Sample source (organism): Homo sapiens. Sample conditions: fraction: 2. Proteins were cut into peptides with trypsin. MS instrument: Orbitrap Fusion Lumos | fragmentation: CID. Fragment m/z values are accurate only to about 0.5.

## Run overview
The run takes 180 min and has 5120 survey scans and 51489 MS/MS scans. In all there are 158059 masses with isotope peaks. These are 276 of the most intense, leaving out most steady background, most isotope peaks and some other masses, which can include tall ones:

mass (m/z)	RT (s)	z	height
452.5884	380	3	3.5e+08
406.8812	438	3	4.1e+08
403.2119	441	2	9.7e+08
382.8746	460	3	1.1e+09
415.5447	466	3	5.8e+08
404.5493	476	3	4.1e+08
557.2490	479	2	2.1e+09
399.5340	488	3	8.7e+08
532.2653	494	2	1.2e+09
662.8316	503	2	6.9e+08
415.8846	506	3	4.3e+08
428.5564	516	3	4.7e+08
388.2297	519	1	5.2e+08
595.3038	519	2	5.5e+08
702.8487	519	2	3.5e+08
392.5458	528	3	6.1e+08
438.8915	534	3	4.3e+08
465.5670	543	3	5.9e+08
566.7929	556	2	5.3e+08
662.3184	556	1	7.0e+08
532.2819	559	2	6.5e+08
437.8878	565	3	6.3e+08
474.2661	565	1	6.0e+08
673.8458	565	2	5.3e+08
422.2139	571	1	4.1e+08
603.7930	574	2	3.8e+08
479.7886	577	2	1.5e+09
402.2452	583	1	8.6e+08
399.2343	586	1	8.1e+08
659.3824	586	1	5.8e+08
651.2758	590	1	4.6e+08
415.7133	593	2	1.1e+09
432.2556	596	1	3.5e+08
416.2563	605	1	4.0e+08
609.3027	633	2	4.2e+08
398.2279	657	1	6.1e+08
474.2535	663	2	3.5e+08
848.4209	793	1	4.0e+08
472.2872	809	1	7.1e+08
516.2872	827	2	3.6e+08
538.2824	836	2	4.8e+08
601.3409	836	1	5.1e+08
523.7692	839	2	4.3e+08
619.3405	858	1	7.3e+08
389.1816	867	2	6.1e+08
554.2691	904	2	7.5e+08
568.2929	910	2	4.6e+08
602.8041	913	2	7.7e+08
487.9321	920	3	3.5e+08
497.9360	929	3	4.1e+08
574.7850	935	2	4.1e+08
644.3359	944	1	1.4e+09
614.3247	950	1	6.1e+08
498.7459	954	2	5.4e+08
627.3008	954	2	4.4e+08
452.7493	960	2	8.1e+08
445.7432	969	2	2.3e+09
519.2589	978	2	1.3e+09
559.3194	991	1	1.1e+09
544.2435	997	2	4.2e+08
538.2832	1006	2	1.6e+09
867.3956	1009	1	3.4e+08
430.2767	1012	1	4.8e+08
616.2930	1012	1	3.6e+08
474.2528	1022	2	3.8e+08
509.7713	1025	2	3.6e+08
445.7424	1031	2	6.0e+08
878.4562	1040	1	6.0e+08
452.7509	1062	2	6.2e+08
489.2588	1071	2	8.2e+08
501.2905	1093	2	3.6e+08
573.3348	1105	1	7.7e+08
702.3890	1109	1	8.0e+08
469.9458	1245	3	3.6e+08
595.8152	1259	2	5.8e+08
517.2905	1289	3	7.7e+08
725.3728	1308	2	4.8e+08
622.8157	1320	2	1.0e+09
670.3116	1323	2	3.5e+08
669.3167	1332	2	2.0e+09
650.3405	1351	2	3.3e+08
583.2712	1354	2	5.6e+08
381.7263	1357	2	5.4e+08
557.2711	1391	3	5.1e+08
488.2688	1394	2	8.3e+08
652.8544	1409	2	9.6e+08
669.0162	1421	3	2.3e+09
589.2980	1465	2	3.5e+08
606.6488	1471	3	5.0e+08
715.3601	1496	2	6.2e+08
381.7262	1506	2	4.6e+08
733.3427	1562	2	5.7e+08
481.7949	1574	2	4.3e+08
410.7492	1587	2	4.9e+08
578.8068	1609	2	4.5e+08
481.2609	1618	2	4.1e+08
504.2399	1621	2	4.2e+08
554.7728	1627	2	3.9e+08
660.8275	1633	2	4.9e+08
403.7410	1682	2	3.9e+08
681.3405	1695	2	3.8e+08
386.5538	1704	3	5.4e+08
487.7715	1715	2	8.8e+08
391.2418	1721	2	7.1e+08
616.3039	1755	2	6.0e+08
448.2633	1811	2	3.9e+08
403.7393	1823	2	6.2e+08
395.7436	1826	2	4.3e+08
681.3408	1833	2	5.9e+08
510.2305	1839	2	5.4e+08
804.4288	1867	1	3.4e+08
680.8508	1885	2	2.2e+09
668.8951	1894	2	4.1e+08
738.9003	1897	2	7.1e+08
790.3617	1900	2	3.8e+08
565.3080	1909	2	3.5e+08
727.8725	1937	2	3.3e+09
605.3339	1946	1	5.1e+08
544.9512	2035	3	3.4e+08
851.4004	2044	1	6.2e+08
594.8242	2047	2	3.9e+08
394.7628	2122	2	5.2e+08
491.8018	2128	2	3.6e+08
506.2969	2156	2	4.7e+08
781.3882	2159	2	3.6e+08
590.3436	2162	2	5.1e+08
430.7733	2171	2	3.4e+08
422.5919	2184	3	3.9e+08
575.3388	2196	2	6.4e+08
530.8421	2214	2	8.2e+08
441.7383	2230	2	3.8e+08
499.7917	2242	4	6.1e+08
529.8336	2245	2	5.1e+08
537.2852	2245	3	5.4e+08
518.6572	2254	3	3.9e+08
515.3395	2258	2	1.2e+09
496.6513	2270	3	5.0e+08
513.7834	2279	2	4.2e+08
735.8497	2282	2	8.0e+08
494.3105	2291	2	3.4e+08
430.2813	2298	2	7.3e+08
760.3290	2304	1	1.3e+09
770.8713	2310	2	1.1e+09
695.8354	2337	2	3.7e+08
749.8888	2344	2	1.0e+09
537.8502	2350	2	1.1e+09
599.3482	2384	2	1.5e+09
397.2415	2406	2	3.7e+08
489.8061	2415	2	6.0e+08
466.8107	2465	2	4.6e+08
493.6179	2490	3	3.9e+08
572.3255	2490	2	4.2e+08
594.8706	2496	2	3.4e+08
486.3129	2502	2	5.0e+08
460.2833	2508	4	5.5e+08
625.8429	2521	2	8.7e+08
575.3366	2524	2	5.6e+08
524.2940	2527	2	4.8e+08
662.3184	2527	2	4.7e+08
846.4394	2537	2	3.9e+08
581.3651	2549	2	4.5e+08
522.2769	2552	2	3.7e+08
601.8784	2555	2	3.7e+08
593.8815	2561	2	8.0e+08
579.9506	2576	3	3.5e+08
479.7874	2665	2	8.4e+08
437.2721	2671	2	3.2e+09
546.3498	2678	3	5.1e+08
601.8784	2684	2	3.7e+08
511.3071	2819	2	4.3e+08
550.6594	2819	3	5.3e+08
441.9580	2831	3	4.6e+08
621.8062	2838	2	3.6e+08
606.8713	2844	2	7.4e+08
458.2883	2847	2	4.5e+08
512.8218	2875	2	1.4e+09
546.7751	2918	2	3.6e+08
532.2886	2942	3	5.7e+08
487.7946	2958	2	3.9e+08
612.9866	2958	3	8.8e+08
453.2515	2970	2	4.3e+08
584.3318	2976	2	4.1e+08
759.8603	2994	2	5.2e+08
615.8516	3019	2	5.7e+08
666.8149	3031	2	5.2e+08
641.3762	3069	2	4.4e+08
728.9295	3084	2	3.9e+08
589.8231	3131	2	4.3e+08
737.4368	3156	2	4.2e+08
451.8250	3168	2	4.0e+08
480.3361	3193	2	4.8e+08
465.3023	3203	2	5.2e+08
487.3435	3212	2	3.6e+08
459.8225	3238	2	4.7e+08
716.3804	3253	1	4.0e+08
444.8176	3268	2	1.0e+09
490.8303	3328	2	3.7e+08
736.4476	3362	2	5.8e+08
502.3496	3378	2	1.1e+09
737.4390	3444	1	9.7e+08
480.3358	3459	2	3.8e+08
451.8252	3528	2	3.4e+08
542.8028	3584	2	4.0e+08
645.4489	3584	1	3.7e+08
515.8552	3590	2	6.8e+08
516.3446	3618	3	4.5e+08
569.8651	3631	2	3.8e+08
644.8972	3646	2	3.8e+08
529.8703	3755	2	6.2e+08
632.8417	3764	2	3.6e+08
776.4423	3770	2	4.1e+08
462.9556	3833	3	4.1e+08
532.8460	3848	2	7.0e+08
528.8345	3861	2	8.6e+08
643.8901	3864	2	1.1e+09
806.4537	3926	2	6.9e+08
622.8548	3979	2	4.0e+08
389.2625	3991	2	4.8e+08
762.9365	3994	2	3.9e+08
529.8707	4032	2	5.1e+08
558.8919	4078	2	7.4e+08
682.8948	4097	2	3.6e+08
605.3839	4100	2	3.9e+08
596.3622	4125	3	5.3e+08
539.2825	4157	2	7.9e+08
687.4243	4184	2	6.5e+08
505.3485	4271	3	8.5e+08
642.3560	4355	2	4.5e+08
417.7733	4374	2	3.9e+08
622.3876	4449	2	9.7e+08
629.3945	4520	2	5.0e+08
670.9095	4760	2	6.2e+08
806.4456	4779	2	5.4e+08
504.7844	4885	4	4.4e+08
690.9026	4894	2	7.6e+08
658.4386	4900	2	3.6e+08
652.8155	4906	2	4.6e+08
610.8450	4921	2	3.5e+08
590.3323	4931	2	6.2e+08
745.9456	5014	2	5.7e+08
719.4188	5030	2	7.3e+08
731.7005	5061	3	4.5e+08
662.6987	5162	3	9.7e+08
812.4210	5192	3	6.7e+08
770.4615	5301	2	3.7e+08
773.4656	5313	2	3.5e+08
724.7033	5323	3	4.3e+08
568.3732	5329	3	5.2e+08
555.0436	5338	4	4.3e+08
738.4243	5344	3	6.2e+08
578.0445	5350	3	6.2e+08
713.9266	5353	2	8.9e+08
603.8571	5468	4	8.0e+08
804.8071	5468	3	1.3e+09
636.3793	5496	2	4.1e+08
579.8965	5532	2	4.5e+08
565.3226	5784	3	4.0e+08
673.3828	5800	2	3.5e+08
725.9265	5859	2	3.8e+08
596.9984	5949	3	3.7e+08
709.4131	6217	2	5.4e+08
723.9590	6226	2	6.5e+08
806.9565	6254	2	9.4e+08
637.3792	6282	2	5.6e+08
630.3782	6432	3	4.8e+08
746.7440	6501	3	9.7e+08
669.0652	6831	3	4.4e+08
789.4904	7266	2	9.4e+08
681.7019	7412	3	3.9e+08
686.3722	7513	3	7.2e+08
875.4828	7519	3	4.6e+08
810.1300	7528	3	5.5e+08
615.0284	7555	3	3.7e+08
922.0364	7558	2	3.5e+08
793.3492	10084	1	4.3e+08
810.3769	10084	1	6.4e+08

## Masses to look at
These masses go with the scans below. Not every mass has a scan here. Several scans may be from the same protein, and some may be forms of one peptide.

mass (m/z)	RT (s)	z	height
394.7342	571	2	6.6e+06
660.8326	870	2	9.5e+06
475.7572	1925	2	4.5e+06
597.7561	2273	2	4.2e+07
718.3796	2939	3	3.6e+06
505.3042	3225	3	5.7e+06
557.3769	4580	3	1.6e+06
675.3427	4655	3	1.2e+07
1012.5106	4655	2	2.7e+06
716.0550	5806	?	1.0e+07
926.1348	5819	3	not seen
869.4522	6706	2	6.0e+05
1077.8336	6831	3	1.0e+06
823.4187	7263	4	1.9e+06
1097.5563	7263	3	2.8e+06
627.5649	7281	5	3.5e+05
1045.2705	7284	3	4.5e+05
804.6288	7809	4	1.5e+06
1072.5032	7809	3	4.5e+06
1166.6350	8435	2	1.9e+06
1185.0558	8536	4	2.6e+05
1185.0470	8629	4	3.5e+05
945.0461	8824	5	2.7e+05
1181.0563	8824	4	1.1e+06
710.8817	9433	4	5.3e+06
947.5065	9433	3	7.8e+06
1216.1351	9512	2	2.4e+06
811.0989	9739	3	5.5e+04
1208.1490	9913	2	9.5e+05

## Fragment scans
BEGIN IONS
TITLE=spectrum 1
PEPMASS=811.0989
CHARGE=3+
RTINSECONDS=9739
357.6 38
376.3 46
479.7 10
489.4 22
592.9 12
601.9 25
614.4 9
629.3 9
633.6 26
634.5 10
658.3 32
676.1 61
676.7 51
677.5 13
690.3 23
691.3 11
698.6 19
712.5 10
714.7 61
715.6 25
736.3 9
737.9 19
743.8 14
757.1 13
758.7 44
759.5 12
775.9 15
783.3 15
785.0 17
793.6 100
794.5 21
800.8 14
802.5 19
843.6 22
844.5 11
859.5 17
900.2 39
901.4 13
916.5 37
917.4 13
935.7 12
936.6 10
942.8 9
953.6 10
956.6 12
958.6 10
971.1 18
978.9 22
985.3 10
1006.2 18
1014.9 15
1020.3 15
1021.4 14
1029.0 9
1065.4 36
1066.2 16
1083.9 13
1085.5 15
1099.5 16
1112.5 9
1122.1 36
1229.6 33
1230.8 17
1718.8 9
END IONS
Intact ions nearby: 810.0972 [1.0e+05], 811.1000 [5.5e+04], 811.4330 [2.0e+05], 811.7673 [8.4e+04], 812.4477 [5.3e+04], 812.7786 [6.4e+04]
Peak identities: 376.3 y1 +K(tmt) | 489.4 y2 +L | 843.6 y5 +EPQ | 958.6 y6 +D | 479.7 y6 2+ | 601.9 y8 2+ +DE | 658.3 y9 2+ +L | 714.7 y10 2+ +L | 758.7 y11 2+ +S | 900.2 y14 2+ +GII | 935.7 y15 2+ +A | 971.1 y16 2+ +A | 1014.9 y17 2+ +S | 1065.4 y18 2+ +T | 1122.1 y19 2+ +I | 690.3 b7 | 916.5 b9 +II | 1229.6 b12 +SLL | 737.9 b14 2+ +DE | 859.5 b16 2+ +DE | 1029.0 b19 2+ +PQL | 691.3 b7 iso1 | 844.5 y5 iso1 | 917.4 b9 iso1 | 1230.8 b12 iso1
Peptide: (ac)-M(ox)ITSAAGIISLLDEDEPQLK(tmt)
Chance of being right: 99%
Source protein: 26S proteasome non-ATPase regulatory subunit 1 (PSMD1, Q99460)

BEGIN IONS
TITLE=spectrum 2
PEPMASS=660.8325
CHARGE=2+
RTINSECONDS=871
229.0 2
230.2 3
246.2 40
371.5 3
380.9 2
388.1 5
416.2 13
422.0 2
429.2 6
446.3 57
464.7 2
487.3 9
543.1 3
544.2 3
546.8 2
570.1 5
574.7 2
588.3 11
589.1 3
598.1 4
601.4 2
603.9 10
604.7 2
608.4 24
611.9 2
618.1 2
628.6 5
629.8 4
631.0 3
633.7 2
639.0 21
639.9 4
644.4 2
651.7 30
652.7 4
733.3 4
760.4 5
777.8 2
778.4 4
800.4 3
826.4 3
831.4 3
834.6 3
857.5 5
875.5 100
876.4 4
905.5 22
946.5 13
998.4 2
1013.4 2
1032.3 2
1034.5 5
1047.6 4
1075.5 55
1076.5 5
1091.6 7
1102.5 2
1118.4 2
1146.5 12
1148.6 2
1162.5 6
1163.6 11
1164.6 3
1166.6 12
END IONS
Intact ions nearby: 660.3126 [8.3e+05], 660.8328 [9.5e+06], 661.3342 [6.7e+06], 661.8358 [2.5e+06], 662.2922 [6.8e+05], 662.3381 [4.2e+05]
Peak identities: 246.2 y2 +AR | 446.3 y4 +AE | 733.3 y7 +ATD | 905.5 y9 +AT | 1034.5 y10 +E | 416.2 b2 +(tmt)-GE | 487.3 b3 +A | 588.3 b4 +T | 760.4 b6 +AT | 875.5 b7 +D | 946.5 b8 +A | 1075.5 b9 +E | 1146.5 b10 +A | 429.2 y4-NH3 | 544.2 y5-NH3 | 857.5 b7-H2O | 1047.6 a9 | 651.7 prec-H2O 2+ | 876.4 b7 iso1 | 1076.5 b9 iso1
Peptide: (tmt)-GEATATDAEAR
Chance of being right: 99%
Source protein: Pericentrin (PCNT, O95613)

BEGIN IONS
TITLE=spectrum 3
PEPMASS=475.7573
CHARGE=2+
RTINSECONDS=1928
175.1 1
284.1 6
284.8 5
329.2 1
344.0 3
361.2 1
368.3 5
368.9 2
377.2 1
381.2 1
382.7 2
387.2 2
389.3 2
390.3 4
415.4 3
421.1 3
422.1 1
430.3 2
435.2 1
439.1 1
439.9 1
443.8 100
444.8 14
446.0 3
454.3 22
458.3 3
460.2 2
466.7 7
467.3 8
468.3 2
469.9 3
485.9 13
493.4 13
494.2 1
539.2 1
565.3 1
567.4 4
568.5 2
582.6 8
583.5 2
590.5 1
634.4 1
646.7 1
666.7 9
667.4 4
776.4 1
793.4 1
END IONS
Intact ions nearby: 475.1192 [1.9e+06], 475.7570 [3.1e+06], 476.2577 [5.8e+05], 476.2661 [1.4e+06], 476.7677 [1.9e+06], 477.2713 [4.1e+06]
Peak identities: no ion series assigned
Peptide: none found

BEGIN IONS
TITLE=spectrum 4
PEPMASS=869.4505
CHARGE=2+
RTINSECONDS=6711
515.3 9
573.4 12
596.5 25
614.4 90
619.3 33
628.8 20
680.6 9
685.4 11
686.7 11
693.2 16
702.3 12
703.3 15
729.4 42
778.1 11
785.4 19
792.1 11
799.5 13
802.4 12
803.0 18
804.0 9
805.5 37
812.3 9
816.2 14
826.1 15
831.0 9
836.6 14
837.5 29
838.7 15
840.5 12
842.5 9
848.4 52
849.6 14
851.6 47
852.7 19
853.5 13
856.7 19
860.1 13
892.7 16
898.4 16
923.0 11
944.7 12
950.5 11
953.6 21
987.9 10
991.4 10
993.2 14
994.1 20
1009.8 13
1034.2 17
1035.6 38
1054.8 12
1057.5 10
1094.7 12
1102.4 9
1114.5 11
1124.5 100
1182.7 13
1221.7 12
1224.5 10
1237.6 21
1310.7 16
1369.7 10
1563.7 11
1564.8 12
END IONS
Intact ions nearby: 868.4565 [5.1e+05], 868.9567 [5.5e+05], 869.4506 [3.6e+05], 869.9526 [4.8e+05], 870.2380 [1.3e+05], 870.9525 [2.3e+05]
Peak identities: 785.4 y6 | 898.4 y7 +L | 1124.5 y9 +PE | 515.3 b3 +(tmt)-ALT | 614.4 b4 +V | 840.5 b6 +PE | 953.6 b7 +L | 1054.8 b8 +T | 1182.7 b9 +Q | 1310.7 b10 +Q | 596.5 b4-H2O
Peptide: (tmt)-ALTVPELTQQM(ox)FD
Chance of being right: 99%
Source protein: Tubulin beta-3 chain (TUBB3, Q13509) (or a close relative)

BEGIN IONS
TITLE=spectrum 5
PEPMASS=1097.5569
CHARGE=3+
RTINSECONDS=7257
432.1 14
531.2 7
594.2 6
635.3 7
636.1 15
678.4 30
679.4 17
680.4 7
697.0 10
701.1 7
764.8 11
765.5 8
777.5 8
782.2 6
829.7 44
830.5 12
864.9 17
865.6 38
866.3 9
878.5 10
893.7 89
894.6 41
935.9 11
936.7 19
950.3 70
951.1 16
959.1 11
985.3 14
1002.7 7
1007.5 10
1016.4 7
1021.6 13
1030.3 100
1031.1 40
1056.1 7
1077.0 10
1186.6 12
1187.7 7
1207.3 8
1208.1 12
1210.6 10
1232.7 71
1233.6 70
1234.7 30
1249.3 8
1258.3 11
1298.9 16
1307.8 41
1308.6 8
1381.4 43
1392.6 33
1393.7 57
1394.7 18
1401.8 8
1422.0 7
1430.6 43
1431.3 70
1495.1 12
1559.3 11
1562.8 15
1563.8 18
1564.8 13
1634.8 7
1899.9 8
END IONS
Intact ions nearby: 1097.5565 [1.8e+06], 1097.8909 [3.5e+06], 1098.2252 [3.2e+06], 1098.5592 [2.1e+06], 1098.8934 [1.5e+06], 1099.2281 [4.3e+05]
Peak identities: 432.1 y3 +QER | 531.2 y4 +V | 678.4 y5 +F | 878.5 y7 +TV | 1007.5 y8 +E | 1232.7 y10 +PQ | 1392.6 y11 +C(cam) | 697.0 y11 2+ | 1562.8 y13 +GL | 782.2 y13 2+ | 1002.7 y17 2+ | 1431.3 y24 2+ | 1186.6 b8 | 594.2 b8 2+ | 701.1 b10 2+ +TL | 764.8 b11 2+ +Q | 829.7 b12 2+ +E | 864.9 b13 2+ +A | 893.7 b14 2+ +G | 950.3 b15 2+ +L | 1030.3 b16 2+ +C(cam) | 1207.3 b19 2+ +PQE | 1430.6 b23 2+ | 679.4 y5 iso1 | 1187.7 b8 iso1 | 1233.6 y10 iso1 | 1563.8 y13 iso1
Peptide: (tmt)-LSHLDYDITLQEAGLC(cam)PQETVFVQER
Chance of being right: 99%
Source protein: UBX domain-containing protein 7 (UBXN7, O94888)

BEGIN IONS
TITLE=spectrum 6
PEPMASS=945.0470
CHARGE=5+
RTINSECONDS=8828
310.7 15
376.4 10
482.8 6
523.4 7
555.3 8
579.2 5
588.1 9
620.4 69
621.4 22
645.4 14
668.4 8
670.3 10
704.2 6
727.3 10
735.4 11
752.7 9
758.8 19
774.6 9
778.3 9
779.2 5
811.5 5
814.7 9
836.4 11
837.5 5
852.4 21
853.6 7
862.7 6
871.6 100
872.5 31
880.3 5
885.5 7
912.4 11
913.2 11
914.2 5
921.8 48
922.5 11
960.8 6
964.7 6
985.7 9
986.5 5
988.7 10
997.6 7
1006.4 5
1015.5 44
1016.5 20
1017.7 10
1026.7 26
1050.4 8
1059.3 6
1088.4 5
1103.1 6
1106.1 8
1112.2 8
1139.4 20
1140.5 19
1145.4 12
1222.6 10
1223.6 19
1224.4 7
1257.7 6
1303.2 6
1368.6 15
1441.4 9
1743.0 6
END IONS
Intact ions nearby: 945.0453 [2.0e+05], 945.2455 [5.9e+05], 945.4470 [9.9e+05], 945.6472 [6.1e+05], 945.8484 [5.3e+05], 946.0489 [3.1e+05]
Peak identities: 376.4 y1 +K(tmt) | 523.4 y2 +F | 620.4 y3 +P | 310.7 y3 2+ | 735.4 y4 +D | 836.4 y5 +T | 964.7 y6 +Q | 482.8 y6 2+ | 588.1 y8 2+ +PI | 645.4 y9 2+ +D | 921.8 y14 2+ | 985.7 y15 2+ +Q | 1059.3 y16 2+ +F | 1139.4 y17 2+ +C(cam) | 852.4 b5 | 1015.5 b6 +Y | 778.3 b11 2+ | 871.6 b12 2+ +W | 1303.2 b19 2+ | 997.6 b6-H2O | 621.4 y3 iso1 | 837.5 y5 iso1 | 853.6 b5 iso1 | 1016.5 b6 iso1
Peptide: (tmt)-MAYQEYPNSQNWPEDTNFC(cam)FQPEQVVDPIQTDPFK(tmt)
Chance of being right: 99%
Source protein: Microtubule-associated protein 4 (MAP4, P27816)

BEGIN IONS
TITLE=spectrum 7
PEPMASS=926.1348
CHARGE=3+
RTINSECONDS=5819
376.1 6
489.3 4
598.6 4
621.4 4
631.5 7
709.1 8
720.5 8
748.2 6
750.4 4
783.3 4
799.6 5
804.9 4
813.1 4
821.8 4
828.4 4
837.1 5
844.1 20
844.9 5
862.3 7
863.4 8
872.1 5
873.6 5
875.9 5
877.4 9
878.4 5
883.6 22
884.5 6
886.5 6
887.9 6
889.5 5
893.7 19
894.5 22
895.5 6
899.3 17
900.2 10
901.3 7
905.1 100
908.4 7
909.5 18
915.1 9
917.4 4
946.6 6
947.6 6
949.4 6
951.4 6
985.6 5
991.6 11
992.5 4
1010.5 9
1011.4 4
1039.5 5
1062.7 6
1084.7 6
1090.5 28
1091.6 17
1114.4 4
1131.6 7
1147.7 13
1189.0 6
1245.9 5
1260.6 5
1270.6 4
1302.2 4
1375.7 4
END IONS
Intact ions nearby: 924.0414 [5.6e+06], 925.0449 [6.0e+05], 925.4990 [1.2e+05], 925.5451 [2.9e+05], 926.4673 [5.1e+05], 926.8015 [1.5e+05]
Peak identities: 621.4 y5 | 863.4 y7 +NQ | 1010.5 y8 +M(ox) | 1147.7 y9 +H | 1260.6 y10 +I | 1375.7 y11 +D | 844.1 y14 2+ +PTI | 893.7 y15 2+ +V | 877.4 b6 | 991.6 b7 +N | 1090.5 b8 +V | 878.4 b6 iso1 | 1011.4 y8 iso1 | 1091.6 b8 iso1
Peptide: (tmt)-IQGGYENVPTIDIHM(ox)NQIGFER
Chance of being right: 90%
Source protein: Procollagen-lysine,2-oxoglutarate 5-dioxygenase 1 (PLOD1, Q02809)

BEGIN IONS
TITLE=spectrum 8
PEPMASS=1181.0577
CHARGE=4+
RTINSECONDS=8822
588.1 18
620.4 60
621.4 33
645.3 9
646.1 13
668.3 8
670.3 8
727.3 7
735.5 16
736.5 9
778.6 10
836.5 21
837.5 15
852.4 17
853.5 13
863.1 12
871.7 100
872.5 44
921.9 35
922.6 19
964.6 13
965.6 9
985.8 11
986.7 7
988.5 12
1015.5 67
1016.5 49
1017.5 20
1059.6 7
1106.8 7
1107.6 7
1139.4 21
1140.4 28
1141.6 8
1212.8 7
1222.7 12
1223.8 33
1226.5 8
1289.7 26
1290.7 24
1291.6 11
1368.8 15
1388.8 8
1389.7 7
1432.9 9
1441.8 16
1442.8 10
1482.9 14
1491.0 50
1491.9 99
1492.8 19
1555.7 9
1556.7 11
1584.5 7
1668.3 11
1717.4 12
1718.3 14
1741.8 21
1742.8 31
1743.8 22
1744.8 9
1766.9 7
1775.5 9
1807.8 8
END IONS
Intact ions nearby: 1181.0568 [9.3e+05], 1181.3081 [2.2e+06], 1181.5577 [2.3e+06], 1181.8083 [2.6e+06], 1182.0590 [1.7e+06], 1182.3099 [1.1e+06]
Same neutral mass as scan 6, at another charge and at about the same time. Recurring here: that scan's y3, y4, y5, y6, y8 2+, y14 2+, y15 2+ and y17 2+.
Peak identities: 620.4 y3 +PFK(tmt) | 735.5 y4 +D | 836.5 y5 +T | 964.6 y6 +Q | 588.1 y8 2+ +PI | 1289.7 y9 +D | 1388.8 y10 +V | 921.9 y14 2+ | 985.8 y15 2+ +Q | 1139.4 y17 2+ +C(cam)F | 1212.8 y18 2+ +F | 1491.0 y23 2+ | 852.4 b5 | 1015.5 b6 +Y | 1226.5 b8 +PN | 1441.8 b10 +SQ | 1555.7 b11 +N | 1741.8 b12 +W | 871.7 b12 2+ | 1059.6 y7-H2O | 1368.8 y21-H2O 2+ | 736.5 y4 iso1 | 965.6 y6 iso1 | 1016.5 b6 iso1 | 1290.7 y9 iso1 | 1389.7 y10 iso1 | 1442.8 b10 iso1 | 1556.7 b11 iso1
Peptide: (tmt)-MAYQEYPNSQNWPEDTNFC(cam)FQPEQVVDPIQTDPFK(tmt)
Chance of being right: 99%
Source protein: Microtubule-associated protein 4 (MAP4, P27816)

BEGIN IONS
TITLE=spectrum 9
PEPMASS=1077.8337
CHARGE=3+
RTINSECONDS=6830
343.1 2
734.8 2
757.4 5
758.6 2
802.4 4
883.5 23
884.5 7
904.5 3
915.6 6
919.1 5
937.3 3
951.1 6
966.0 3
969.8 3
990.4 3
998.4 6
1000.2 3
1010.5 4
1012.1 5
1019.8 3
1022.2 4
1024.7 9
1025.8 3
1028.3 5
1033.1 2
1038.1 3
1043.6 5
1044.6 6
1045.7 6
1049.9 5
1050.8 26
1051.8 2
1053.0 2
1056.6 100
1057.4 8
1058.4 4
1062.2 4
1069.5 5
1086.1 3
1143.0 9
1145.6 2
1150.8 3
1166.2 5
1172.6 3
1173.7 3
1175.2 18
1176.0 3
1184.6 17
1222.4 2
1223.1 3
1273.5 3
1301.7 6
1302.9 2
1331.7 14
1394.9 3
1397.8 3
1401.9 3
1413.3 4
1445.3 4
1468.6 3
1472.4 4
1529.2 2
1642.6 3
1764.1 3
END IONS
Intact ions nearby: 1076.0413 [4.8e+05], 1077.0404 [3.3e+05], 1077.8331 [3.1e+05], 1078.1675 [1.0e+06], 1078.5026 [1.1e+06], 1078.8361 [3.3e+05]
Peak identities: 883.5 y7 | 1069.5 y9 +AD | 1184.6 y10 +D | 1331.7 y11 +F | 1468.6 y12 +H | 734.8 y12 2+ | 966.0 y16 2+ | 1394.9 y23 2+ | 1445.3 y24 2+ +T | 343.1 b1 +(tmt)-I | 802.4 b5 | 915.6 b6 +L | 1043.6 b7 +Q | 1172.6 b8 +E | 1301.7 b9 +E | 951.1 b14 2+ | 1024.7 b15 2+ +F | 1175.2 b18 2+ +DAD | 1472.4 b23 2+ | 1529.2 b24 2+ +N | 884.5 y7 iso1 | 1173.7 b8 iso1 | 1302.9 b9 iso1
Peptide: (tmt)-ITPFNLQEEM(ox)EEGHFDADGNYFLNR
Chance of being right: 99%
Source protein: CD2 antigen cytoplasmic tail-binding protein 2 (CD2BP2, O95400)

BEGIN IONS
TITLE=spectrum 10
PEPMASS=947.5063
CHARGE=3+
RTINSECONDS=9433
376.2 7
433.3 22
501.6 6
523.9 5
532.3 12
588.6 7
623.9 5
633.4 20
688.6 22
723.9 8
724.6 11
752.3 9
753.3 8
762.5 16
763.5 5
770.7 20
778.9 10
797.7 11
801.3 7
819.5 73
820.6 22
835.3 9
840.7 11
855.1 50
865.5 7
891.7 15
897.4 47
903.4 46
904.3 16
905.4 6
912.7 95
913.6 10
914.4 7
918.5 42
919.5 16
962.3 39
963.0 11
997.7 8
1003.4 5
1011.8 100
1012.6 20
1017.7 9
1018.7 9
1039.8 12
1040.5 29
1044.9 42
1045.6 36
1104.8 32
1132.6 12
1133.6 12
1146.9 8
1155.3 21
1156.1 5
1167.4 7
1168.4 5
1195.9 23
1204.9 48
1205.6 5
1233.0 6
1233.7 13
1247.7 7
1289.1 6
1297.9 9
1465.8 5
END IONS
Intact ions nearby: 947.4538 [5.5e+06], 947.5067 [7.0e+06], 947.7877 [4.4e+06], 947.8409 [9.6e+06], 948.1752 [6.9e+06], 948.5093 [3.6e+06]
Peak identities: 376.2 y1 +K(tmt) | 433.3 y2 +G | 532.3 y3 +V | 633.4 y4 +T | 762.5 y5 +E | 819.5 y6 +G | 918.5 y7 +V | 1017.7 y8 +V | 1132.6 y9 +D | 1247.7 y10 +D | 1465.8 y12 +AF | 523.9 b7 2+ | 623.9 b9 2+ +EA | 688.6 b10 2+ +E | 723.9 b11 2+ +A | 797.7 b12 2+ +F | 855.1 b13 2+ +D | 912.7 b14 2+ +D | 962.3 b15 2+ +V | 1011.8 b16 2+ +V | 1104.8 b18 2+ +GE | 1155.3 b19 2+ +T | 1204.9 b20 2+ +V | 1233.0 b21 2+ +G | 903.4 b14-H2O 2+ | 763.5 y5 iso1 | 820.6 y6 iso1 | 919.5 y7 iso1
Peptide: (tmt)-RDFIATLEAEAFDDVVGETVGK(tmt)
Chance of being right: 99%
Source protein: Microtubule-associated protein 4 (MAP4, P27816)

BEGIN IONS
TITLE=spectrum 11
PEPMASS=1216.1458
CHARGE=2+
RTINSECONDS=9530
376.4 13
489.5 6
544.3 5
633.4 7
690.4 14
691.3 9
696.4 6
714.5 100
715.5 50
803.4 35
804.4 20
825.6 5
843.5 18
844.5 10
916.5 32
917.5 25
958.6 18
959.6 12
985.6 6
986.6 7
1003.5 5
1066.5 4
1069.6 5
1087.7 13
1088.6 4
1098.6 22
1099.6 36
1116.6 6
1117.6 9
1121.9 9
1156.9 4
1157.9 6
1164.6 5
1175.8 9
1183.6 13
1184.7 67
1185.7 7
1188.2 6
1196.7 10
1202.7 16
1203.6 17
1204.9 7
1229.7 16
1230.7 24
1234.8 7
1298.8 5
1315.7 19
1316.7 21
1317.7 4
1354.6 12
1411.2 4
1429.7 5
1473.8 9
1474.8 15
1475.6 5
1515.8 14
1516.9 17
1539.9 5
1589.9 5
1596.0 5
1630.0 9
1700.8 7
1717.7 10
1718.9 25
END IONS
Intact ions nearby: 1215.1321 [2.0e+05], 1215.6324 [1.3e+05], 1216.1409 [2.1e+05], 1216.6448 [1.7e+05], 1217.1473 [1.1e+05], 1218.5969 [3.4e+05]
The same neutral mass as scan 1, at another charge, but 3 min earlier. The peaks in common include that scan's b7, b9, b12, y1, y2, y5, y6 and y19 2+.
Peak identities: 376.4 y1 +K(tmt) | 489.5 y2 +L | 714.5 y4 +PQ | 843.5 y5 +E | 958.6 y6 +D | 1087.7 y7 +E | 1202.7 y8 +D | 1315.7 y9 +L | 1515.8 y11 +SL | 1121.9 y19 2+ | 633.4 b6 | 690.4 b7 +G | 803.4 b8 +I | 916.5 b9 +I | 1003.5 b10 +S | 1116.6 b11 +L | 1229.7 b12 +L | 1473.8 b14 +DE | 1717.7 b16 +DE | 696.4 y4-H2O | 825.6 y5-H2O | 1069.6 y7-H2O | 1184.7 y8-H2O | 1298.8 y9-NH3 | 544.3 b5-H2O | 985.6 b10-H2O | 1098.6 b11-H2O | 1700.8 b16-NH3 | 1316.7 a13 | 715.5 y4 iso1 | 804.4 b8 iso1 | 844.5 y5 iso1 | 959.6 y6 iso1 | 1088.6 y7 iso1
Peptide: (ac)-M(ox)ITSAAGIISLLDEDEPQLK(tmt)
Chance of being right: 99%
Source protein: 26S proteasome non-ATPase regulatory subunit 1 (PSMD1, Q99460)

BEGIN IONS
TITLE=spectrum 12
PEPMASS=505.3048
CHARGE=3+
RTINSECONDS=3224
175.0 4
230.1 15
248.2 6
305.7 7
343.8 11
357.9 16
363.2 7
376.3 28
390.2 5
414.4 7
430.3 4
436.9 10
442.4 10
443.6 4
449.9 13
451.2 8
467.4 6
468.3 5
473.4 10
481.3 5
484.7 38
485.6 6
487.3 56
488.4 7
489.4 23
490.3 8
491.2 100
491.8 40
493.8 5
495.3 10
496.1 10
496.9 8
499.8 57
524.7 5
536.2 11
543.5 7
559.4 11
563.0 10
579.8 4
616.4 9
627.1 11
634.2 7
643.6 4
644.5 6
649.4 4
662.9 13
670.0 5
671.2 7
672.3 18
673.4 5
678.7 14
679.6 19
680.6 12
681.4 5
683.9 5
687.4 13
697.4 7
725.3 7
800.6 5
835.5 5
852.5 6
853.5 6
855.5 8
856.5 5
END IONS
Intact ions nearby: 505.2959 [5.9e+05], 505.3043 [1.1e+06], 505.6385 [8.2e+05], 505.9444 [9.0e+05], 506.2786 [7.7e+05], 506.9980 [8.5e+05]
Peak identities: 175.0 y1 +R | 390.2 y3 +QS | 616.4 y5 +LL | 687.4 y6 +A | 800.6 y7 +L | 357.9 b4 2+ | 414.4 b5 2+ +L | 449.9 b6 2+ +A | 563.0 b8 2+ +LL | 627.1 b9 2+ +Q
Peptide: (tmt)-RAQELALLQSR
Chance of being right: 98%
Source protein: Pericentrin (PCNT, O95613)

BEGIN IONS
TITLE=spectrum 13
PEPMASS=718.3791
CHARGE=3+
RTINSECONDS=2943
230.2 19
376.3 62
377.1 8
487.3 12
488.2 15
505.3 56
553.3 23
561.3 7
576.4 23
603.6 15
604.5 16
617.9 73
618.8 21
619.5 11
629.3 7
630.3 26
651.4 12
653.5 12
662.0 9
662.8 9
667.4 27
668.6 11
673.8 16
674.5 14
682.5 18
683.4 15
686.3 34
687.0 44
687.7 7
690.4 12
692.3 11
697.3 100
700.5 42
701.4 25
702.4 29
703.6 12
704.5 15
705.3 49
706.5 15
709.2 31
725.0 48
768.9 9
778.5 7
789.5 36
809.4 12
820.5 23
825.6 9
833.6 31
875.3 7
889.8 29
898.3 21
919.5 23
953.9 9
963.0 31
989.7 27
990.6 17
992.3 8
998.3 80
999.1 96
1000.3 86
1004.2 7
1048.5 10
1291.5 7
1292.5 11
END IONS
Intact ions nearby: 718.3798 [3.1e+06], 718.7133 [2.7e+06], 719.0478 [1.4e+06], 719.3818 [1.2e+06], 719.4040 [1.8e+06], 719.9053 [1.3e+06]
Peak identities: 376.3 y1 +K(tmt) | 505.3 y2 +E | 576.4 y3 +A | 705.3 y4 +E | 820.5 y5 +D | 919.5 y6 +V | 1048.5 y7 +E | 768.9 y9 2+ +K(tmt)M | 833.6 y10 2+ +E | 898.3 y11 2+ +E | 553.3 b5 2+ | 617.9 b6 2+ +E | 667.4 b7 2+ +V | 725.0 b8 2+ +D | 789.5 b9 2+ +E | 487.3 y2-H2O | 706.5 y4 iso1
Peptide: (tmt)-EEEK(tmt)MEVDEAEK(tmt)
Chance of being right: 99%
Source protein: 26S proteasome non-ATPase regulatory subunit 1 (PSMD1, Q99460)

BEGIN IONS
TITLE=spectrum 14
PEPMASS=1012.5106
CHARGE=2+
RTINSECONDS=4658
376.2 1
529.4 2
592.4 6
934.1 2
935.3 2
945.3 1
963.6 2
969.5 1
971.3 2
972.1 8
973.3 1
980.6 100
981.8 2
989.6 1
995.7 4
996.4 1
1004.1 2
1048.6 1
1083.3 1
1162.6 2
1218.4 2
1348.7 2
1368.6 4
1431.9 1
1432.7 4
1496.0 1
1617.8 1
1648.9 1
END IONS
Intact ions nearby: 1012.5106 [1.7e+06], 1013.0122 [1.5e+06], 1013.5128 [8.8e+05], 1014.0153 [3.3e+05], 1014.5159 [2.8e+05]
Peak identities: 592.4 y3 +SEK(tmt) | 1348.7 y9 | 529.4 b3 +(tmt)-LGE | 1432.7 b10
Peptide: (tmt)-LGEM(ox)WNNLNDSEK(tmt)
Chance of being right: 90%
Source protein: High mobility group protein B3 (HMGB3, O15347)

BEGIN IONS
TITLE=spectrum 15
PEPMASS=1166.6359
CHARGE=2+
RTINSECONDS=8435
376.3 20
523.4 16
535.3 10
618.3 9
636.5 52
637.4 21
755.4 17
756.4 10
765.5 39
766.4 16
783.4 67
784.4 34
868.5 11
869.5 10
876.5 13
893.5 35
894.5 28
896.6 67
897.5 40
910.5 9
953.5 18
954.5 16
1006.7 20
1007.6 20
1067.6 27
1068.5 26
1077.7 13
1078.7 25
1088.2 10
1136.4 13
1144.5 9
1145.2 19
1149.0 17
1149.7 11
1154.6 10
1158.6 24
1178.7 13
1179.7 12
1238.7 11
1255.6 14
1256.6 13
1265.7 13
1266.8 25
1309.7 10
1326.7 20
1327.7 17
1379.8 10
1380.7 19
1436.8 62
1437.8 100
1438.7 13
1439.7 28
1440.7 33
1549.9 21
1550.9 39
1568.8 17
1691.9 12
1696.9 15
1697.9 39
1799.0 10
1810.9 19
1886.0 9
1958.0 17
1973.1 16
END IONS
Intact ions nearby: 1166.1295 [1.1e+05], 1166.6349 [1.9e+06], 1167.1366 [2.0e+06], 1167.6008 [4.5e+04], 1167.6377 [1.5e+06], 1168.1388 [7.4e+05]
Peak identities: 376.3 y1 +K(tmt) | 523.4 y2 +F | 636.5 y3 +L | 765.5 y4 +E | 893.5 y5 +Q | 1006.7 y6 +I | 1077.7 y7 +A | 1178.7 y8 +T | 1265.7 y9 +S | 1379.8 y10 +N | 1436.8 y11 +G | 1549.9 y12 +I | 535.3 b3 +(tmt)-MSS | 783.4 b5 +TF | 896.6 b6 +I | 953.5 b7 +G | 1067.6 b8 +N | 1154.6 b9 +S | 1255.6 b10 +T | 1326.7 b11 +A | 1439.7 b12 +I | 876.5 y5-NH3 | 618.3 b4-H2O | 1238.7 b10-NH3 | 1309.7 b11-NH3 | 1550.9 b13-NH3 | 755.4 a5 | 868.5 a6 | 1696.9 y13 or b14 | 637.4 y3 iso1 | 766.4 y4 iso1 | 784.4 b5 iso1 | 897.5 b6 iso1 | 1179.7 y8 iso1 | 1256.6 b10 iso1 | 1327.7 b11 iso1
Peptide: (tmt)-MSSTFIGNSTAIQELFK(tmt)
Chance of being right: 75%
Runners-up: (tmt)-M(ox)SATFIGNSTAIQELFK(tmt) (20%)
More than one sequence is compatible with the scan.
Source protein: Tubulin beta-3 chain (TUBB3, Q13509), if the peptide is right

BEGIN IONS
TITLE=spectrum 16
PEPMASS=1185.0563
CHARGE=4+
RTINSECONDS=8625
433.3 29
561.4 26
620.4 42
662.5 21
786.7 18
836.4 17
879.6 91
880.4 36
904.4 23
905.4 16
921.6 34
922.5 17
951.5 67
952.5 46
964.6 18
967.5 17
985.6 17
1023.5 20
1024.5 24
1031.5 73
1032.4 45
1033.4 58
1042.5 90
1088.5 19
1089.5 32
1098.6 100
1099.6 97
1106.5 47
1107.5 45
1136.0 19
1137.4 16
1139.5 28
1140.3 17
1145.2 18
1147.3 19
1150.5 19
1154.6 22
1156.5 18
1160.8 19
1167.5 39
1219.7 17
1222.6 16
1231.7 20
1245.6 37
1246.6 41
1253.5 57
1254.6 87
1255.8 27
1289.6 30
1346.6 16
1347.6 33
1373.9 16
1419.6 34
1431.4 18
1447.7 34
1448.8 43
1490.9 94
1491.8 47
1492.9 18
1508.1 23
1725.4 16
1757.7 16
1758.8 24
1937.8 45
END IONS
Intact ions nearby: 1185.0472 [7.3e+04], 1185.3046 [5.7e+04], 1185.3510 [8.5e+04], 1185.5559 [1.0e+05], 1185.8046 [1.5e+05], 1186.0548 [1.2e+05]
Against scan 8, the neutral mass is about 15.99 Da heavier. Shared peaks include that scan's y3, y5, y6, y9, y14 2+, y15 2+, y17 2+ and y23 2+. Shifted by that mass: scan 8's b6 to 1031.5, b12 to 1757.7.
Peak identities: 620.4 y3 +PFK(tmt) | 836.4 y5 +TD | 964.6 y6 +Q | 1289.6 y9 +DPI | 921.6 y14 2+ | 985.6 y15 2+ +Q | 1139.5 y17 2+ +C(cam)F | 1490.9 y23 2+ | 1031.5 b6 | 1757.7 b12 | 1448.8 b21 2+ | 1032.4 b6 iso1
Peptide: (tmt)-M(ox)AYQEYPNSQNWPEDTNFC(cam)FQPEQVVDPIQTDPFK(tmt)
Chance of being right: 90%
Source protein: Microtubule-associated protein 4 (MAP4, P27816)

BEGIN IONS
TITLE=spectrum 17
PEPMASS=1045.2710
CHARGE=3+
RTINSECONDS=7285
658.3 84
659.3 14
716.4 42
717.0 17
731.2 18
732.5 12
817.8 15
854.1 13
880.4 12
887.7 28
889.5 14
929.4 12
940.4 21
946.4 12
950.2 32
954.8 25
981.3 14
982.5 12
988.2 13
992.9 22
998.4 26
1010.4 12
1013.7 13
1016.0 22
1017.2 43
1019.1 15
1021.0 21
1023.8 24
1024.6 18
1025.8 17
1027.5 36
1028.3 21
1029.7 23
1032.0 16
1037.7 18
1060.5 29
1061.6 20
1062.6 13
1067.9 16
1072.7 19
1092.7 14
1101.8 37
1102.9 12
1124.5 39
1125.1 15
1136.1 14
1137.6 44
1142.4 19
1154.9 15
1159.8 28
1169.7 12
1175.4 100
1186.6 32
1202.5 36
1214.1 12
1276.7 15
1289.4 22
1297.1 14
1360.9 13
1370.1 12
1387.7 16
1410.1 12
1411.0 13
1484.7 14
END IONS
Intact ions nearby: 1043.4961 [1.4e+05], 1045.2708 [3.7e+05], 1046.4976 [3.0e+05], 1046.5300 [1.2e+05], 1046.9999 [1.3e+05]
Peak identities: 887.7 y6 | 1037.7 y16 2+ | 1202.5 y19 2+ +SLE | 1060.5 b8 | 1124.5 b18 2+ | 716.4 b12 2+ or y9 2+ | 1061.6 b8 iso1
Peptide: (tmt)-MGTLVSLEPSSVASDVSK(tmt)PVLTTK(tmt)
Chance of being right: 90%
Source protein: Proteasome assembly chaperone 3 (PSMG3, Q9BT73)

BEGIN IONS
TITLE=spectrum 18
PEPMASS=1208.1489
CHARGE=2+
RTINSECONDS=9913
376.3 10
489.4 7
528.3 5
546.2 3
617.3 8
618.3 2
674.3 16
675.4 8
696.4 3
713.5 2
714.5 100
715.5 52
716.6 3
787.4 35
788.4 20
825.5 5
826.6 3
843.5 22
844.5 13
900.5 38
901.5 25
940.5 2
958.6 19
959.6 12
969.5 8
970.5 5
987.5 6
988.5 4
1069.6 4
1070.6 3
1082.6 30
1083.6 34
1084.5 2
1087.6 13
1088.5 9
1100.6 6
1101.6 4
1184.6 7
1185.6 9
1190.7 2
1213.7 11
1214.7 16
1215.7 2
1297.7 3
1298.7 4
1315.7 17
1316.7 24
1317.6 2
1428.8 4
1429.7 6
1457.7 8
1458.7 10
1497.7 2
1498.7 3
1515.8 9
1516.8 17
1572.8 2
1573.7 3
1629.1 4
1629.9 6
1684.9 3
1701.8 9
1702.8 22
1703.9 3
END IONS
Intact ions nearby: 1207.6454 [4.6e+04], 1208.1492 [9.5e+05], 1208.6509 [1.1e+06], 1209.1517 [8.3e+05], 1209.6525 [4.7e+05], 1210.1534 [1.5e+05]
Against scan 1, the neutral mass is about 15.99 Da lighter. Shared peaks include that scan's y1, y2, y5 and y6. Moved by the same mass: scan 1's b7 to 674.3, b9 to 900.5, b12 to 1213.7.
Peak identities: 376.3 y1 +K(tmt) | 489.4 y2 +L | 714.5 y4 +PQ | 843.5 y5 +E | 958.6 y6 +D | 1087.6 y7 +E | 1315.7 y9 +LD | 1428.8 y10 +L | 1515.8 y11 +S | 546.2 b5 | 617.3 b6 +A | 674.3 b7 +G | 787.4 b8 +I | 900.5 b9 +I | 987.5 b10 +S | 1100.6 b11 +L | 1213.7 b12 +L | 1457.7 b14 +DE | 1572.8 b15 +D | 1701.8 b16 +E | 696.4 y4-H2O | 825.5 y5-H2O | 940.5 y6-H2O | 1069.6 y7-H2O | 1184.6 y8-H2O | 1185.6 y8-NH3 | 1297.7 y9-H2O | 1298.7 y9-NH3 | 1497.7 y11-H2O | 1498.7 y11-NH3 | 528.3 b5-H2O | 969.5 b10-H2O | 1082.6 b11-H2O | 1083.6 b11-NH3 | 1429.7 a14 | 618.3 b6 iso1 | 675.4 b7 iso1 | 715.5 y4 iso1 | 788.4 b8 iso1 | 844.5 y5 iso1 | 901.5 b9 iso1 | 959.6 y6 iso1 | 970.5 b10-H2O iso1 | 988.5 b10 iso1 | 1084.5 b11-NH3 iso1 | 1088.5 y7 iso1 | 1101.6 b11 iso1
Peptide: (ac)-MITSAAGIISLLDEDEPQLK(tmt)
Chance of being right: 99%
Source protein: 26S proteasome non-ATPase regulatory subunit 1 (PSMD1, Q99460)

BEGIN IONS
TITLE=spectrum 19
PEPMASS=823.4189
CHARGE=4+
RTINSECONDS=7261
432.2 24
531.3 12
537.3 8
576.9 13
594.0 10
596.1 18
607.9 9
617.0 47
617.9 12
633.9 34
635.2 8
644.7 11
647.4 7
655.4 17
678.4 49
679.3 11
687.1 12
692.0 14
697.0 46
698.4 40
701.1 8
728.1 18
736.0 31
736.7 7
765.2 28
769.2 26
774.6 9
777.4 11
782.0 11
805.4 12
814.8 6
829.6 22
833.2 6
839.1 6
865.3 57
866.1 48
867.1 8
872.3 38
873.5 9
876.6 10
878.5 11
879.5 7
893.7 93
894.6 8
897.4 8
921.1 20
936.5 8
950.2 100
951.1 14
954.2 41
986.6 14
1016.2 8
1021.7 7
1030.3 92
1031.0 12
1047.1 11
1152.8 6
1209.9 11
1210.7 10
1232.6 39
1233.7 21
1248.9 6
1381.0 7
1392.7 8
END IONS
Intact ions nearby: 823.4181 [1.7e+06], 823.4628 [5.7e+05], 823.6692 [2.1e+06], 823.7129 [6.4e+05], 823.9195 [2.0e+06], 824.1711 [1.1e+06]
Same neutral mass as scan 5, in a different charge state and at about the same time. The peaks in common include scan 5's y3, y4, y5, y7, y10, y11, y11 2+ and y13 2+.
Peak identities: 432.2 y3 +QER | 531.3 y4 +V | 678.4 y5 +F | 777.4 y6 +V | 878.5 y7 +T | 1232.6 y10 +PQE | 617.0 y10 2+ | 1392.7 y11 +C(cam) | 697.0 y11 2+ | 782.0 y13 2+ +GL | 537.3 b7 2+ | 594.0 b8 2+ +I | 644.7 b9 2+ +T | 701.1 b10 2+ +L | 765.2 b11 2+ +Q | 829.6 b12 2+ +E | 865.3 b13 2+ +A | 893.7 b14 2+ +G | 950.2 b15 2+ +L | 1030.3 b16 2+ +C(cam) | 1381.0 b22 2+ | 679.3 y5 iso1 | 879.5 y7 iso1 | 1233.7 y10 iso1
Peptide: (tmt)-LSHLDYDITLQEAGLC(cam)PQETVFVQER
Chance of being right: 99%
Source protein: UBX domain-containing protein 7 (UBXN7, O94888)

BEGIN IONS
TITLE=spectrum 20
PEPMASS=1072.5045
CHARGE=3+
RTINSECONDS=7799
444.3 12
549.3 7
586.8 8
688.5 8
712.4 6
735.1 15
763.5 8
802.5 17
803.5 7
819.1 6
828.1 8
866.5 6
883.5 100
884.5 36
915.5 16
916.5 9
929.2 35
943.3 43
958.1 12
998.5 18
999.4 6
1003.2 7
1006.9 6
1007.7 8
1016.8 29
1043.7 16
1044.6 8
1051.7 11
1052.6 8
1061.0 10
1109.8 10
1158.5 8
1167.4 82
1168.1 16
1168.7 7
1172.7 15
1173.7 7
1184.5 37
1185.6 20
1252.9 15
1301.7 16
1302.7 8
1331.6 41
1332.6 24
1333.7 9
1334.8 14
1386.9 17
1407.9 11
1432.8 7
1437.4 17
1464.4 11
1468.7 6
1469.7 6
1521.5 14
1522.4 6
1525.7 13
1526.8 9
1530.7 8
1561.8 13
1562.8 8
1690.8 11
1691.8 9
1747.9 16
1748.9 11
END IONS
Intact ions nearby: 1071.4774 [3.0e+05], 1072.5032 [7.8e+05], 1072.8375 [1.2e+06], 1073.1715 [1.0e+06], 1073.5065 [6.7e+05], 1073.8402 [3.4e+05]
Relative to scan 9, the neutral mass is about 15.99 Da lighter. Shared peaks include scan 9's b7, b8, b9, y7, y10, y11, y12 and y12 2+. Shifted by that mass, divided by the ion's charge: that scan's b14 2+ to 943.3, b15 2+ to 1016.8, b18 2+ to 1167.4, b23 2+ to 1464.4, b24 2+ to 1521.5.
Peak identities: 549.3 y4 | 712.4 y5 +Y | 883.5 y7 +GN | 998.5 y8 +D | 1184.5 y10 +DA | 1331.6 y11 +F | 1468.7 y12 +H | 735.1 y12 2+ | 1525.7 y13 +G | 763.5 y13 2+ | 828.1 y14 2+ +E | 958.1 y16 2+ +ME | 1386.9 y23 2+ | 1437.4 y24 2+ +T | 444.3 b2 +(tmt)-IT | 688.5 b4 +PF | 802.5 b5 +N | 915.5 b6 +L | 1043.7 b7 +Q | 1172.7 b8 +E | 1301.7 b9 +E | 1432.8 b10 +M | 1561.8 b11 +E | 1690.8 b12 +E | 1747.9 b13 +G | 943.3 b14 2+ +H | 1016.8 b15 2+ +F | 1109.8 b17 2+ +DA | 1167.4 b18 2+ +D | 1252.9 b20 2+ +GN | 1407.9 b22 2+ +YF | 1464.4 b23 2+ +L | 1521.5 b24 2+ +N | 866.5 y7-NH3 | 819.1 y14-H2O 2+ | 1007.7 b15-H2O 2+ | 803.5 b5 iso1 | 884.5 y7 iso1 | 916.5 b6 iso1 | 999.4 y8 iso1 | 1044.6 b7 iso1 | 1173.7 b8 iso1 | 1185.6 y10 iso1 | 1302.7 b9 iso1 | 1332.6 y11 iso1 | 1469.7 y12 iso1 | 1526.8 y13 iso1 | 1562.8 b11 iso1 | 1691.8 b12 iso1 | 1748.9 b13 iso1
Peptide: (tmt)-ITPFNLQEEMEEGHFDADGNYFLNR
Chance of being right: 99%
Source protein: CD2 antigen cytoplasmic tail-binding protein 2 (CD2BP2, O95400)

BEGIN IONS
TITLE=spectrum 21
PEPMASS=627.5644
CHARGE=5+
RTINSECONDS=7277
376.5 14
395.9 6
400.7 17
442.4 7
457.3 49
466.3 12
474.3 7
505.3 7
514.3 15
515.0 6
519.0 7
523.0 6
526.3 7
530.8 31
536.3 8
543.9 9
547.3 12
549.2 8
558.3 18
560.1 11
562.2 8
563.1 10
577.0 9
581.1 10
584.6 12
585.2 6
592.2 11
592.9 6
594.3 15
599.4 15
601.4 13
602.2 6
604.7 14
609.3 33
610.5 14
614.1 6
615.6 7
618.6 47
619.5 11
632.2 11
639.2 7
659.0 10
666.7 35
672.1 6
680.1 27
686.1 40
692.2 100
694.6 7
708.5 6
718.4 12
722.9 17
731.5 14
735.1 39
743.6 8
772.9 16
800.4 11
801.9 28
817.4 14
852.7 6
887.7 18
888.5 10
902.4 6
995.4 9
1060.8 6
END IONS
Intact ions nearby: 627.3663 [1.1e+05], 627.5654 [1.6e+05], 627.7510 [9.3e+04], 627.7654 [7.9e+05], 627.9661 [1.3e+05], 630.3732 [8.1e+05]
Peak identities: 376.5 y1 +K(tmt) | 395.9 y5 2+ | 887.7 y6 +P | 692.2 y16 3+ | 735.1 y17 3+ +E | 731.5 b5 | 1060.8 b8 +SLE | 666.7 y8 2+ or b11 2+
Peptide: (tmt)-MGTLVSLEPSSVASDVSK(tmt)PVLTTK(tmt)
Chance of being right: 99%
Source protein: Proteasome assembly chaperone 3 (PSMG3, Q9BT73)

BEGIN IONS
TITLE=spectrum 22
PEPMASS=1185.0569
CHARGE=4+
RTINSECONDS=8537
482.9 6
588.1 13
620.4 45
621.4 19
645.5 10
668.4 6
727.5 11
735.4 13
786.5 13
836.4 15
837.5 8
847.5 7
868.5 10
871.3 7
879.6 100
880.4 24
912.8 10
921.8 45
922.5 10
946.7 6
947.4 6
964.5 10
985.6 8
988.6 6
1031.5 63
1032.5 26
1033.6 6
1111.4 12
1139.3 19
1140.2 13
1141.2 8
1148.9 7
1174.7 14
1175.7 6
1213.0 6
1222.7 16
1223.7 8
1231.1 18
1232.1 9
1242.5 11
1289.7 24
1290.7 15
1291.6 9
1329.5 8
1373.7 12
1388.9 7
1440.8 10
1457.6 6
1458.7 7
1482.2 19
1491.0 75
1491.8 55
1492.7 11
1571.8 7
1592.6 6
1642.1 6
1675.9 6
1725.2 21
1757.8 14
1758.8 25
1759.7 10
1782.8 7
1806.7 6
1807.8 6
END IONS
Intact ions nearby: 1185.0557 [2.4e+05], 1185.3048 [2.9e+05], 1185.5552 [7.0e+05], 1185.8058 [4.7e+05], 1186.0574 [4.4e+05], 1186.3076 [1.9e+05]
Same precursor as scan 16. Shared peaks include scan 16's y3, y5, y6, y9, y14 2+, y15 2+, y17 2+ and y23 2+.
Peak identities: 620.4 y3 +PFK(tmt) | 735.4 y4 +D | 836.4 y5 +T | 964.5 y6 +Q | 482.9 y6 2+ | 1174.7 y8 +PI | 588.1 y8 2+ | 1289.7 y9 +D | 645.5 y9 2+ | 1388.9 y10 +V | 921.8 y14 2+ | 985.6 y15 2+ +Q | 1139.3 y17 2+ +C(cam)F | 1491.0 y23 2+ | 868.5 b5 | 1031.5 b6 +Y | 1242.5 b8 +PN | 1329.5 b9 +S | 1457.6 b10 +Q | 1571.8 b11 +N | 786.5 b11 2+ | 1757.8 b12 +W | 879.6 b12 2+ | 1231.1 b18 2+ | 1725.2 b26 2+ | 947.4 y6-NH3 | 1111.4 b7-NH3 | 621.4 y3 iso1 | 837.5 y5 iso1 | 1032.5 b6 iso1 | 1175.7 y8 iso1 | 1290.7 y9 iso1 | 1458.7 b10 iso1
Peptide: (tmt)-M(ox)AYQEYPNSQNWPEDTNFC(cam)FQPEQVVDPIQTDPFK(tmt)
Chance of being right: 99%
Source protein: Microtubule-associated protein 4 (MAP4, P27816)

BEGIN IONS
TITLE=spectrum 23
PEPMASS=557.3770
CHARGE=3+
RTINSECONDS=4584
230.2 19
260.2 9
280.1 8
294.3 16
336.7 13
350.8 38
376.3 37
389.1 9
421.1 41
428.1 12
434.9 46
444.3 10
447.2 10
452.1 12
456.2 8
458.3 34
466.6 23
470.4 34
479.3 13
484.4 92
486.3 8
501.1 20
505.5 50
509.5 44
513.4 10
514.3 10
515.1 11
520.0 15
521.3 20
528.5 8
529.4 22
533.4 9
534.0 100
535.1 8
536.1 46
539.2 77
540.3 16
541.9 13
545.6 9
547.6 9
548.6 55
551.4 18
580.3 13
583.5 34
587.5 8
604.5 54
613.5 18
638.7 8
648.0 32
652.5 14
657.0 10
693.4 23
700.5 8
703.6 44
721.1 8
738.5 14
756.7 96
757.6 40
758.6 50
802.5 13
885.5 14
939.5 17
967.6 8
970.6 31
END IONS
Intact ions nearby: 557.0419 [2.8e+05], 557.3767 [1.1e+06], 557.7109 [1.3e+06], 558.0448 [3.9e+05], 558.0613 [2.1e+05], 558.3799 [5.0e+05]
Peak identities: 376.3 y1 +K(tmt) | 505.5 y2 +E | 604.5 y3 +V | 703.6 y4 +V | 802.5 y5 +V | 970.6 y7 +PA | 294.3 b1 2+ +(tmt)-K(tmt) | 700.5 b2 +I | 350.8 b2 2+ | 434.9 b4 2+ +PA | 967.6 b5 +V | 484.4 b5 2+ | 534.0 b6 2+ +V | 583.5 b7 2+ +V | 648.0 b8 2+ +E | 551.4 prec-H2O 3+
Peptide: (tmt)-K(tmt)IPAVVVEK(tmt)
Chance of being right: 99%
Source protein: Cytoplasmic dynein 1 light intermediate chain 1 (DYNC1LI1, Q9Y6G9)

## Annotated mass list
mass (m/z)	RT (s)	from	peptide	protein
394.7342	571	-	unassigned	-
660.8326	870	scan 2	(tmt)-GEATATDAEAR	PCNT
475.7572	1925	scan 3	unassigned	-
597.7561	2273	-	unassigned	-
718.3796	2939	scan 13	(tmt)-EEEK(tmt)MEVDEAEK(tmt)	PSMD1
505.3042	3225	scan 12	(tmt)-RAQELALLQSR	PCNT
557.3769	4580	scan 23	(tmt)-K(tmt)IPAVVVEK(tmt)	DYNC1LI1
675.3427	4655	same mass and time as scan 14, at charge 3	(tmt)-LGEM(ox)WNNLNDSEK(tmt)	HMGB3
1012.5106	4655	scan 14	(tmt)-LGEM(ox)WNNLNDSEK(tmt)	HMGB3
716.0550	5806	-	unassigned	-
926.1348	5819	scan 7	(tmt)-IQGGYENVPTIDIHM(ox)NQIGFER	PLOD1
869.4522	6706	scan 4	(tmt)-ALTVPELTQQM(ox)FD	TUBB3 (or a close relative)
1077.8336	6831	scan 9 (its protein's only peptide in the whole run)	(tmt)-ITPFNLQEEM(ox)EEGHFDADGNYFLNR	CD2BP2 (rests on one peptide)
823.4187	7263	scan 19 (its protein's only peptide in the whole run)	(tmt)-LSHLDYDITLQEAGLC(cam)PQETVFVQER	UBXN7 (rests on one peptide)
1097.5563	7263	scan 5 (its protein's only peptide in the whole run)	(tmt)-LSHLDYDITLQEAGLC(cam)PQETVFVQER	UBXN7 (rests on one peptide)
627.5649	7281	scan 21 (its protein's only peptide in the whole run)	(tmt)-MGTLVSLEPSSVASDVSK(tmt)PVLTTK(tmt)	PSMG3 (rests on one peptide)
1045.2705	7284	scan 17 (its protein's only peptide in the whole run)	(tmt)-MGTLVSLEPSSVASDVSK(tmt)PVLTTK(tmt)	PSMG3 (rests on one peptide)
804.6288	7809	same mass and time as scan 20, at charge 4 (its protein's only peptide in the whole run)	(tmt)-ITPFNLQEEMEEGHFDADGNYFLNR	CD2BP2 (rests on one peptide)
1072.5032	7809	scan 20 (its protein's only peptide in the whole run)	(tmt)-ITPFNLQEEMEEGHFDADGNYFLNR	CD2BP2 (rests on one peptide)
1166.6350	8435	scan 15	(tmt)-MSSTFIGNSTAIQELFK(tmt) (uncertain)	TUBB3, if the peptide is right
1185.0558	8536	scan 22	(tmt)-M(ox)AYQEYPNSQNWPEDTNFC(cam)FQPEQVVDPIQTDPFK(tmt)	MAP4
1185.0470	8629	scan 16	(tmt)-M(ox)AYQEYPNSQNWPEDTNFC(cam)FQPEQVVDPIQTDPFK(tmt)	MAP4
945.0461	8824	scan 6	(tmt)-MAYQEYPNSQNWPEDTNFC(cam)FQPEQVVDPIQTDPFK(tmt)	MAP4
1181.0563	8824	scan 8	(tmt)-MAYQEYPNSQNWPEDTNFC(cam)FQPEQVVDPIQTDPFK(tmt)	MAP4
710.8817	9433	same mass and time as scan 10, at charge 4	(tmt)-RDFIATLEAEAFDDVVGETVGK(tmt)	MAP4
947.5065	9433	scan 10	(tmt)-RDFIATLEAEAFDDVVGETVGK(tmt)	MAP4
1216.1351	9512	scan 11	(ac)-M(ox)ITSAAGIISLLDEDEPQLK(tmt)	PSMD1
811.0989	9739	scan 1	(ac)-M(ox)ITSAAGIISLLDEDEPQLK(tmt)	PSMD1
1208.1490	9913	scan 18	(ac)-MITSAAGIISLLDEDEPQLK(tmt)	PSMD1

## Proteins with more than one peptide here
- Scans 1, 11, 13 and 18: 2 peptides of 26S proteasome non-ATPase regulatory subunit 1 (PSMD1, Q99460). These scans cover residues 1-20 and 850-861 of its 953 residues.
- Scans 2 and 12: 2 peptides of Pericentrin (PCNT, O95613). These scans cover residues 288-298 and 1393-1403 of its 3336 residues.
- Scans 6, 8, 10, 16 and 22: 2 peptides of Microtubule-associated protein 4 (MAP4, P27816). These scans cover residues 23-44 and 108-142 of its 1152 residues.